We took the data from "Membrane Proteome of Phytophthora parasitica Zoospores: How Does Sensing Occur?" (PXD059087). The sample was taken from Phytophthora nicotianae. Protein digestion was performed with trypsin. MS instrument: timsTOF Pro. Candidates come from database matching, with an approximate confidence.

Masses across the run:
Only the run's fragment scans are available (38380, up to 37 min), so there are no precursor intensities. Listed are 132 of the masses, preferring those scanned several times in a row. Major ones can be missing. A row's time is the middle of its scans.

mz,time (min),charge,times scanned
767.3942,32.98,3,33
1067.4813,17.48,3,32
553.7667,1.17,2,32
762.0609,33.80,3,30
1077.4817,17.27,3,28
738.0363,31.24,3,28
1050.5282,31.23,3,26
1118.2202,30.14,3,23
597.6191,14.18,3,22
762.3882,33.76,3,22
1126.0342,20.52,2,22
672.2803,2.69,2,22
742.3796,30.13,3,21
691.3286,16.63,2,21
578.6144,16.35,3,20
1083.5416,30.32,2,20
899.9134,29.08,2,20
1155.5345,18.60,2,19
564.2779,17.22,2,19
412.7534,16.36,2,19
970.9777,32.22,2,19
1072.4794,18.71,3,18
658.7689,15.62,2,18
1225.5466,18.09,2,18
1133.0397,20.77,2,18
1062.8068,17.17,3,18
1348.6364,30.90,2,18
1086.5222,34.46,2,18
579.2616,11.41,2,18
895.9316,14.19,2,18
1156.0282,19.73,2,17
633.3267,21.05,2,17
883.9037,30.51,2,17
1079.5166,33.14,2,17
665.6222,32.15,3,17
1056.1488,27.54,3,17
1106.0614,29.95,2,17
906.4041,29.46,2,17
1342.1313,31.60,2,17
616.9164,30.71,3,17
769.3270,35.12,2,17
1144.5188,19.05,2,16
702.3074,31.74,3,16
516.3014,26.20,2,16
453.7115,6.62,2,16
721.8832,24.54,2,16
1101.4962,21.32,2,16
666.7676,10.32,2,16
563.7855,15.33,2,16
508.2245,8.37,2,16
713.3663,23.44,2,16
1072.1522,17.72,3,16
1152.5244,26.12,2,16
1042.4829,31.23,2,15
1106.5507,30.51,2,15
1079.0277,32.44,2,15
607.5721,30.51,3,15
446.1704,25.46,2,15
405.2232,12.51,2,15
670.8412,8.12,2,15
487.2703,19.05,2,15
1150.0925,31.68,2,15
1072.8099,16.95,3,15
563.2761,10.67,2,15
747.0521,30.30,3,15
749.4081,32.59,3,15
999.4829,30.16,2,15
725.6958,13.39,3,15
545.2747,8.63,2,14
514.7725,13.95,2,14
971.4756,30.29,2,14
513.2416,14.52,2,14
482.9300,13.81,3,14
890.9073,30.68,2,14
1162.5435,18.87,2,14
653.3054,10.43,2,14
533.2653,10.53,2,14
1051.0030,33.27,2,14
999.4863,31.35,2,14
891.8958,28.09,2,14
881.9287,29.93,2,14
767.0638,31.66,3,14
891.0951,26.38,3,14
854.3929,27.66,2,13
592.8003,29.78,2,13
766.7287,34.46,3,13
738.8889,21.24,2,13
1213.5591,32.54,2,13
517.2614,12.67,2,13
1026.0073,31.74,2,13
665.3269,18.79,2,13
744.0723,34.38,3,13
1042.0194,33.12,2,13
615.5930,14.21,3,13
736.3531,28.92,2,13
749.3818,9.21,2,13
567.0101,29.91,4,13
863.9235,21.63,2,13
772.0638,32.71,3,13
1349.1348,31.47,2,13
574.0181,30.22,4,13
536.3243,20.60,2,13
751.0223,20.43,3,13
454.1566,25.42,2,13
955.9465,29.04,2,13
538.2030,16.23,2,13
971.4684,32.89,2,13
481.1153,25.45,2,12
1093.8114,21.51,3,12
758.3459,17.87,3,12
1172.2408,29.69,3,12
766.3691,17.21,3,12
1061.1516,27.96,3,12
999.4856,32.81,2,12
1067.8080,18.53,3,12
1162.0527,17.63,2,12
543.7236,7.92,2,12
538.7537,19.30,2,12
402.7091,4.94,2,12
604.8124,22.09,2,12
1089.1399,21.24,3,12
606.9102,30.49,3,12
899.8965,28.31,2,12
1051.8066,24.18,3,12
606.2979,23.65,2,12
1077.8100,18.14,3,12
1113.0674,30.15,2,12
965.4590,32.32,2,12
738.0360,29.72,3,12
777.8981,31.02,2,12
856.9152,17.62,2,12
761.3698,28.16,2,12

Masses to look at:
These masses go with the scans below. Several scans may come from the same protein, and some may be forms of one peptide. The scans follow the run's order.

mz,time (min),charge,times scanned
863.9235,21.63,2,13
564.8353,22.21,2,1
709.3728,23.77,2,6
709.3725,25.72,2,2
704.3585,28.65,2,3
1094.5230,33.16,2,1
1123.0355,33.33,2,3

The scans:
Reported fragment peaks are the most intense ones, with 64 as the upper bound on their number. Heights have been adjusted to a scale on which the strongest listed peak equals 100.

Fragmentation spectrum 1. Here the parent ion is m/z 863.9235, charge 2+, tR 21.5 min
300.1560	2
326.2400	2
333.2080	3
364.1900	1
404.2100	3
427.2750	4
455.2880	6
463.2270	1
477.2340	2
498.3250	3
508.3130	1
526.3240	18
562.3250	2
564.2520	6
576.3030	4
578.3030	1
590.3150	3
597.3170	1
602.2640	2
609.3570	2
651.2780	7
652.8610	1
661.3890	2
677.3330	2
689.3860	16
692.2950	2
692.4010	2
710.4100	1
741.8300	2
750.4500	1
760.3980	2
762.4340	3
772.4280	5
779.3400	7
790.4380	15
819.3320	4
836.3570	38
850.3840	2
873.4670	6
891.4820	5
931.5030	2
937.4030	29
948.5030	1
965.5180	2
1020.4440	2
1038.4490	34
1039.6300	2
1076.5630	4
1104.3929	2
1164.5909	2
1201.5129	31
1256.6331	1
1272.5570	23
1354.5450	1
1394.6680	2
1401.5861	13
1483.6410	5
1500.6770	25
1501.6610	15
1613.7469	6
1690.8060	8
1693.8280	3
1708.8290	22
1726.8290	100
Proposed sequence: LIVEAYTTGQSC[Carbamidomethyl]AADK
ID confidence: high, 99%
Lower-ranked matches: n/a
Source protein: Uncharacterized protein (AM587_10004340, A0A0W8CW84)
Peak assignments: int. VEA 300.1560, b3 326.2400, y4 404.2100, b4 455.2880, a5 498.3250, b5-H2O 508.3130, b5 526.3240, y5 564.2520, y6 651.2780, a6 661.3890, b6 689.3860, y13-H2O(2+) 692.2950, y14-H2O(2+) 741.8300, b7-H2O 772.4280, y7 779.3400, b7 790.4380, y8-NH3 819.3320, y8 836.3570, b8-H2O 873.4670, b8 891.4820, y9 937.4030, b9 948.5030, y10-H2O 1020.4440, y10 1038.4490, b10 1076.5630, y11 1201.5129, y12 1272.5570, b13 1394.6680, y13 1401.5861, y14-NH3 1483.6410, y14 1500.6770, y15 1613.7469, precursor 1726.8290

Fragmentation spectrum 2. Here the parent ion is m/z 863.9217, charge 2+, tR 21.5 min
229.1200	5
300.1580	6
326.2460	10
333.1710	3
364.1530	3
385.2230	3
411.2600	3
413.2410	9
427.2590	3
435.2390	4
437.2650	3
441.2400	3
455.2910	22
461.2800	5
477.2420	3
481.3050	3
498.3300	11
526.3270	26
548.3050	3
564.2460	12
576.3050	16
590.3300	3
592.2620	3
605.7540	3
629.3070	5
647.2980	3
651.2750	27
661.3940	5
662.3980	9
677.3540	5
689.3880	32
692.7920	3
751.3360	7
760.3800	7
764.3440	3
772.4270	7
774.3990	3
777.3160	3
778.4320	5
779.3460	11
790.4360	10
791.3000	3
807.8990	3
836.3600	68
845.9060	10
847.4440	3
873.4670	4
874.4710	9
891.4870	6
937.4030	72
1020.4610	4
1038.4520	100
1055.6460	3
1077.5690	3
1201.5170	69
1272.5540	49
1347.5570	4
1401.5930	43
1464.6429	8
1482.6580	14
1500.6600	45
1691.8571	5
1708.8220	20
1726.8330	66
Same precursor as scan 1 and at about the same time. Recurring here: scan 1's y7, y8, y9, y10, y11, y12, y13 and y14.
Proposed sequence: LIVEAYTTGQSC[Carbamidomethyl]AADK
ID confidence: high, 99%
Lower-ranked matches: n/a
Source protein: Uncharacterized protein (AM587_10004340, A0A0W8CW84)
Peak assignments: int. VE 229.1200, int. VEA 300.1580, b3 326.2460, y3 333.1710, int. EAY 364.1530, int. IVEA 413.2410, b4 455.2910, a5 498.3300, b5 526.3270, y5 564.2460, y11-H2O(2+) 592.2620, y6 651.2750, a6 661.3940, b6 689.3880, y13-NH3(2+) 692.7920, b7-H2O 772.4270, y7 779.3460, b7 790.4360, y8 836.3600, b8-H2O 873.4670, b8 891.4870, y9 937.4030, y10-H2O 1020.4610, y10 1038.4520, y11 1201.5170, y12 1272.5540, y13 1401.5930, y14-H2O 1482.6580, y14 1500.6600, precursor 1726.8330

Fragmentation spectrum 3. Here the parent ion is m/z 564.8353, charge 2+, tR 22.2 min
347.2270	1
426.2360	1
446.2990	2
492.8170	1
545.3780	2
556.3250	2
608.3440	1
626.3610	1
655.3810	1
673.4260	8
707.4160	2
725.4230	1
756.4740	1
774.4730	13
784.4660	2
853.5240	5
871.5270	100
Proposed sequence: SGLPTQVVTVK
ID confidence: high, 99%
Lower-ranked matches: n/a
Source protein: Uncharacterized protein (AM587_10004340, A0A0W8CW84)
Peak assignments: y3 347.2270, int. PTQV 426.2360, y4 446.2990, precursor-NH3(2+) 556.3250, y6 673.4260, y7 774.4730, y8-H2O 853.5240, y8 871.5270

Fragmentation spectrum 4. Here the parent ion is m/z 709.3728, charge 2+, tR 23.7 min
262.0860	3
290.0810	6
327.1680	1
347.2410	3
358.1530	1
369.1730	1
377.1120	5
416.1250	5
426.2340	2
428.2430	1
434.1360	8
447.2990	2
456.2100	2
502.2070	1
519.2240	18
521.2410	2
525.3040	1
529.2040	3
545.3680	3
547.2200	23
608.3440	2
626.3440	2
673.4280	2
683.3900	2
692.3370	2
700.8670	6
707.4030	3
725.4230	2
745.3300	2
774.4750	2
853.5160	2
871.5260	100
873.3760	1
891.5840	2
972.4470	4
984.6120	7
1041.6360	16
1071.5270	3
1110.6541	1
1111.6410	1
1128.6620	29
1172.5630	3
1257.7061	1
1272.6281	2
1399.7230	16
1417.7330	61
Relative to scan 3, this peptide measures about 289.08 Da heavier. The peaks in common include that scan's y6, y7 and y8.
Proposed sequence: C[Carbamidomethyl]Q[Deamidated]SGLPTQVVTVK
ID confidence: high, 99%
Lower-ranked matches: n/a
Source protein: Uncharacterized protein (AM587_10004340, A0A0W8CW84)
Peak assignments: a2 262.0860, b2 290.0810, int. PTQ 327.1680, b3 377.1120, b4-H2O 416.1250, int. PTQV 426.2340, b4 434.1360, a5 519.2240, int. PTQVV 525.3040, b5-H2O 529.2040, y5 545.3680, b5 547.2200, y6 673.4280, precursor-NH3(2+) 700.8670, b7 745.3300, y7 774.4750, y8-H2O 853.5160, y8 871.5260, b8 873.3760, b9 972.4470, y9 984.6120, y10 1041.6360, b10 1071.5270, y11-H2O 1110.6541, y11-NH3 1111.6410, y11 1128.6620, b11 1172.5630, y12 1257.7061, precursor 1417.7330

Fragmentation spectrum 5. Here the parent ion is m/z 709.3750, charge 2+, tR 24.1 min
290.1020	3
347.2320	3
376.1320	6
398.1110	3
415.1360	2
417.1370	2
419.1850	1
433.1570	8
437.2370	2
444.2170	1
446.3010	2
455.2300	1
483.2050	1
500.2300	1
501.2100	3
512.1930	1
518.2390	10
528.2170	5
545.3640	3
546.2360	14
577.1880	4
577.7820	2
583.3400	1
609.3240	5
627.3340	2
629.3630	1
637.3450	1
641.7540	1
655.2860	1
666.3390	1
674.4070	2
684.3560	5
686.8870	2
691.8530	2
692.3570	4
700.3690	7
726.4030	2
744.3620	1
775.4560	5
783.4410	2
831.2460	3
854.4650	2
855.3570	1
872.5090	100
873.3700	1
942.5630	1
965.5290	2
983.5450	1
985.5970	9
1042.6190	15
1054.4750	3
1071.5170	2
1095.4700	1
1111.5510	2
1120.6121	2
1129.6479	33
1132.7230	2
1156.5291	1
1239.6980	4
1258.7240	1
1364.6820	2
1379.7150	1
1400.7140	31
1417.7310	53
Same precursor as scan 4 and at about the same time. A modification may sit on another residue here, which would move the fragments between the two sites. Shared peaks include that scan's b8, b10 and y5.
Proposed sequence: C[Carbamidomethyl]QSGLPTQ[Deamidated]VVTVK
ID confidence: high, 99%
Lower-ranked matches: n/a
Source protein: Uncharacterized protein (AM587_10004340, A0A0W8CW84)
Peak assignments: y3 347.2320, b3 376.1320, b4-H2O 415.1360, b4 433.1570, y4 446.3010, a5 518.2390, b5-H2O 528.2170, y5 545.3640, b5 546.2360, int. PTQ[Deamidated]VVT 627.3340, y12(2+) 629.3630, y6 674.4070, precursor-H2O(2+) 700.3690, y7 775.4560, b8-H2O 855.3570, y8 872.5090, b8 873.3700, y9 985.5970, y10 1042.6190, b10-NH3 1054.4750, b10 1071.5170, y11 1129.6479, y12-H2O 1239.6980

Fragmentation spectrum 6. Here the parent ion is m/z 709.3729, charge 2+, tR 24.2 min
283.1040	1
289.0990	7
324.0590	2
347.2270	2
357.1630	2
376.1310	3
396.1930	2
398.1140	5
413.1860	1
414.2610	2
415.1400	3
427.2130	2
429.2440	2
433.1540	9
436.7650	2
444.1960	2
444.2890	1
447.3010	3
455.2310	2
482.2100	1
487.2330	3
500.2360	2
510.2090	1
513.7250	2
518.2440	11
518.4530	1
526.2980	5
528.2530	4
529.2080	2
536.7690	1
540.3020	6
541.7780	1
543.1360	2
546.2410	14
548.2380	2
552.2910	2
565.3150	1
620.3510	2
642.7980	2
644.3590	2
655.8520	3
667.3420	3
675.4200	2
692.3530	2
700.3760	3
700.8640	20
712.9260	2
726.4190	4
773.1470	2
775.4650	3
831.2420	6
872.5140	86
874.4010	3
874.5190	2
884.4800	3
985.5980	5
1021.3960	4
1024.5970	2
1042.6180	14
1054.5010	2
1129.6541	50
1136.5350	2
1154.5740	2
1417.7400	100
Same precursor as scan 5 and at about the same time. The peaks in common include that scan's b4, b5, y3, y7, y8, y9, y10 and y11.
Proposed sequence: C[Carbamidomethyl]QSGLPTQ[Deamidated]VVTVK
ID confidence: fairly high, 95%
Lower-ranked matches: n/a
Source protein: Uncharacterized protein (AM587_10004340, A0A0W8CW84)
Peak assignments: b2 289.0990, y3 347.2270, b3 376.1310, b4-H2O 415.1400, b4 433.1540, y8(2+) 436.7650, a5 518.2440, b5-NH3 529.2080, b5 546.2410, y12-H2O(2+) 620.3510, precursor-H2O(2+) 700.3760, precursor-NH3(2+) 700.8640, y7 775.4650, y8 872.5140, y9 985.5980, y10-H2O 1024.5970, y10 1042.6180, b10-NH3 1054.5010, y11 1129.6541, b11-H2O 1154.5740, precursor 1417.7400

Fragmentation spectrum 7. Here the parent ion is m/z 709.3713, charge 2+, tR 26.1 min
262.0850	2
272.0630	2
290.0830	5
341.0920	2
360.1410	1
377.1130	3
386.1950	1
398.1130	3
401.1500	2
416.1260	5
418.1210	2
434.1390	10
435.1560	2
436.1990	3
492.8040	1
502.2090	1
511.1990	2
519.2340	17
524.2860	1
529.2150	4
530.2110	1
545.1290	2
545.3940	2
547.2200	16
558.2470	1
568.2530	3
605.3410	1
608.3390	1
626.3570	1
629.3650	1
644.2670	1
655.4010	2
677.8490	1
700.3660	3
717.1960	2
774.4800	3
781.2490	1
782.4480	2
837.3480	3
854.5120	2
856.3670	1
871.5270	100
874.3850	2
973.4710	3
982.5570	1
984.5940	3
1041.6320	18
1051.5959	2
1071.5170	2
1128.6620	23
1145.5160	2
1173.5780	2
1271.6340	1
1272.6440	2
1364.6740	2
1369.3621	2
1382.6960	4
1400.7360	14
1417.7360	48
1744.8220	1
Same precursor as scan 4, but 2 min later. The peaks in common include scan 4's b4, b5, b10, y7, y8, y9, y10 and y11.
Proposed sequence: C[Carbamidomethyl]Q[Deamidated]SGLPTQVVTVK
ID confidence: high, 99%
Lower-ranked matches: n/a
Source protein: Uncharacterized protein (AM587_10004340, A0A0W8CW84)
Peak assignments: a2 262.0850, b2 290.0830, b3 377.1130, b4-H2O 416.1260, b4 434.1390, y9(2+) 492.8040, b5-H2O 529.2150, b5 547.2200, int. PTQVVT 626.3570, y12(2+) 629.3650, b6 644.2670, y6-H2O 655.4010, precursor-H2O(2+) 700.3660, y7 774.4800, y8-NH3 854.5120, b8-NH3 856.3670, y8 871.5270, y9 984.5940, y10 1041.6320, b10 1071.5170, y11 1128.6620, b12 1271.6340, b12 iso1 1272.6440, precursor 1417.7360

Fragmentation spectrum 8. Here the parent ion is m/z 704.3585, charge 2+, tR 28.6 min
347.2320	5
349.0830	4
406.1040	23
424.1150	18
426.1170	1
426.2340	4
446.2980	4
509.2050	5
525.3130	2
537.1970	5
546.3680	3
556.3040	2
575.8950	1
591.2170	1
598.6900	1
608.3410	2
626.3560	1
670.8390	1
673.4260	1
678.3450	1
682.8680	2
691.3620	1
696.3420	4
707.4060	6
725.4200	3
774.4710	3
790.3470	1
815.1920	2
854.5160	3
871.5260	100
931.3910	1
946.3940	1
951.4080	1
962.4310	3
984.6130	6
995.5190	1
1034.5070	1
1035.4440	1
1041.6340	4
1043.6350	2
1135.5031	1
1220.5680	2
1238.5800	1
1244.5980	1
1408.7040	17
Against scan 7, the neutral mass is about 10.03 Da lighter. The peaks in common include that scan's y7, y8, y9 and y10. Shifted by that mass: scan 7's b4 to 424.1150, b5 to 537.1970.
Proposed sequence: C[Trioxidation]QSGLPTQVVTVK
ID confidence: fairly high, 85%
Lower-ranked matches: anything else (very low, 15%)
Source protein: Uncharacterized protein (AM587_10004340, A0A0W8CW84)
Peak assignments: y3 347.2320, b3-H2O 349.0830, b4-H2O 406.1040, b4 424.1150, int. PTQV 426.2340, y4 446.2980, a5 509.2050, b5 537.1970, int. PTQVVT 626.3560, y6 673.4260, y7 774.4710, y8 871.5260, b9 962.4310, y9 984.6130, y10 1041.6340, b12-NH3 1244.5980

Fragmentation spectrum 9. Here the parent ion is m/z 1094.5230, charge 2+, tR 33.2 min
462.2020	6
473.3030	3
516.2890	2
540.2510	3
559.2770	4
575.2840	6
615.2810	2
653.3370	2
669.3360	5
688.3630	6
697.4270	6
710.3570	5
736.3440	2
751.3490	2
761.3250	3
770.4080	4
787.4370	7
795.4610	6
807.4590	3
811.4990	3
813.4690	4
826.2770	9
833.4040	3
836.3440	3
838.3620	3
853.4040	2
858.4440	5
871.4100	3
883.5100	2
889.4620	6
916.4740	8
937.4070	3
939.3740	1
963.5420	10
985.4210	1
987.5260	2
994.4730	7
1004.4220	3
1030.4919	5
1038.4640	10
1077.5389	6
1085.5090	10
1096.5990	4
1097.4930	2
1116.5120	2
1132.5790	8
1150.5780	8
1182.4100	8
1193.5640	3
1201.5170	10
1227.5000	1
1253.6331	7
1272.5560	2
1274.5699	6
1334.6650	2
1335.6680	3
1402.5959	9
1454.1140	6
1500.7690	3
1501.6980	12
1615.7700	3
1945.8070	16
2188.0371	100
Against scan 1, this peptide measures about 461.20 Da heavier. Shared peaks include scan 1's y8, y9, y10, y11 and y12. Moved by the same mass: that scan's b3 to 787.4370 (b7 here), b4 to 916.4740 (b8 here), b5 to 987.5260 (b9 here), b6 to 1150.5780 (b10 here).
Proposed sequence: SNPYLIVEAYTTGQSC[Carbamidomethyl]AADK
ID confidence: fairly high, 90%
Lower-ranked matches: n/a
Source protein: Uncharacterized protein (AM587_10004340, A0A0W8CW84)
Peak assignments: b4 462.2020, b5 575.2840, b6 688.3630, y7-H2O 761.3250, b7-NH3 770.4080, b7 787.4370, y8 836.3440, b8 916.4740, y9 937.4070, b9 987.5260, y10 1038.4640, precursor-H2O(2+) 1085.5090, b10-H2O 1132.5790, b10 1150.5780, y11 1201.5170, y12 1272.5560, b12-H2O 1334.6650, b12-NH3 1335.6680, precursor 2188.0371

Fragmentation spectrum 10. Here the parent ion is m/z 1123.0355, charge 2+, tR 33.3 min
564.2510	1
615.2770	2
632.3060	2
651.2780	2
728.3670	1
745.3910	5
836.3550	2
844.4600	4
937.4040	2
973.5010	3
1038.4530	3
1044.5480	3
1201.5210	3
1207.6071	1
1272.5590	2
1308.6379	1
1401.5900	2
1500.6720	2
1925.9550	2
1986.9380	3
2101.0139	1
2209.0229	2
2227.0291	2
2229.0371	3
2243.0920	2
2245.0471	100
Against scan 9, the neutral mass is about 57.03 Da heavier. Shared peaks include that scan's y8, y9, y10, y11 and y12. Moved by the same mass: scan 9's b5 to 632.3060 (b6 here), b6 to 745.3910 (b7 here), b7 to 844.4600 (b8 here), b8 to 973.5010 (b9 here), b9 to 1044.5480 (b10 here).
Proposed sequence: GSNPYLIVEAYTTGQSC[Carbamidomethyl]AADK
ID confidence: high, 99%
Lower-ranked matches: n/a
Source protein: Uncharacterized protein (AM587_10004340, A0A0W8CW84)
Peak assignments: y5 564.2510, b6-NH3 615.2770, b6 632.3060, y6 651.2780, b7-NH3 728.3670, b7 745.3910, y8 836.3550, b8 844.4600, y9 937.4040, b9 973.5010, y10 1038.4530, b10 1044.5480, y11 1201.5210, b11 1207.6071, y12 1272.5590, b12 1308.6379, y13 1401.5900, y14 1500.6720, y18 1986.9380, y19 2101.0139, precursor 2245.0471

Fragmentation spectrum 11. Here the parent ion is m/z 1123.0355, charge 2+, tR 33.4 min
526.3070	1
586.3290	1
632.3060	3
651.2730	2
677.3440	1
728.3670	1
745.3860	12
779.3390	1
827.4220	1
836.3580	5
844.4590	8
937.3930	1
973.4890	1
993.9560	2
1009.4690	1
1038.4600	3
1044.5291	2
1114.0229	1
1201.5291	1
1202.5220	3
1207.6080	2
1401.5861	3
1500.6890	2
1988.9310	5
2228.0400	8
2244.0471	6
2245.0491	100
Same precursor as scan 10 and at about the same time. Shared peaks include that scan's b11, y6, y8, y9, y10, y11, y13 and y14.
Proposed sequence: GSNPYLIVEAYTTGQSC[Carbamidomethyl]AADK
ID confidence: high, 99%
Lower-ranked matches: n/a
Source protein: Uncharacterized protein (AM587_10004340, A0A0W8CW84)
Peak assignments: b6 632.3060, y6 651.2730, b7-NH3 728.3670, b7 745.3860, y7 779.3390, b8-NH3 827.4220, y8 836.3580, b8 844.4590, y9 937.3930, b9 973.4890, y10 1038.4600, b10 1044.5291, precursor-H2O(2+) 1114.0229, y11 1201.5291, b11 1207.6080, y13 1401.5861, y14 1500.6890, precursor 2245.0491

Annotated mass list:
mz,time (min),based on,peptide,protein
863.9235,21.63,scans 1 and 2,LIVEAYTTGQSC[Carbamidomethyl]AADK,Uncharacterized protein (A0A0W8CW84)
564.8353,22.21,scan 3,SGLPTQVVTVK,Uncharacterized protein (A0A0W8CW84)
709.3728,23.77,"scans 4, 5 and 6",C[Carbamidomethyl]Q[Deamidated]SGLPTQVVTVK,Uncharacterized protein (A0A0W8CW84)
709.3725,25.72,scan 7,C[Carbamidomethyl]Q[Deamidated]SGLPTQVVTVK,Uncharacterized protein (A0A0W8CW84)
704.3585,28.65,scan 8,C[Trioxidation]QSGLPTQVVTVK,Uncharacterized protein (A0A0W8CW84)
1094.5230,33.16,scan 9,SNPYLIVEAYTTGQSC[Carbamidomethyl]AADK,Uncharacterized protein (A0A0W8CW84)
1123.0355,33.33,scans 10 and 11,GSNPYLIVEAYTTGQSC[Carbamidomethyl]AADK,Uncharacterized protein (A0A0W8CW84)

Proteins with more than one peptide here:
- Scans 1, 2, 3, 4, 5, 6, 7, 8, 9, 10 and 11: 5 peptides of Uncharacterized protein (AM587_10004340, A0A0W8CW84). These scans cover residues 2322-2334 and 2373-2393 of its 3014 residues.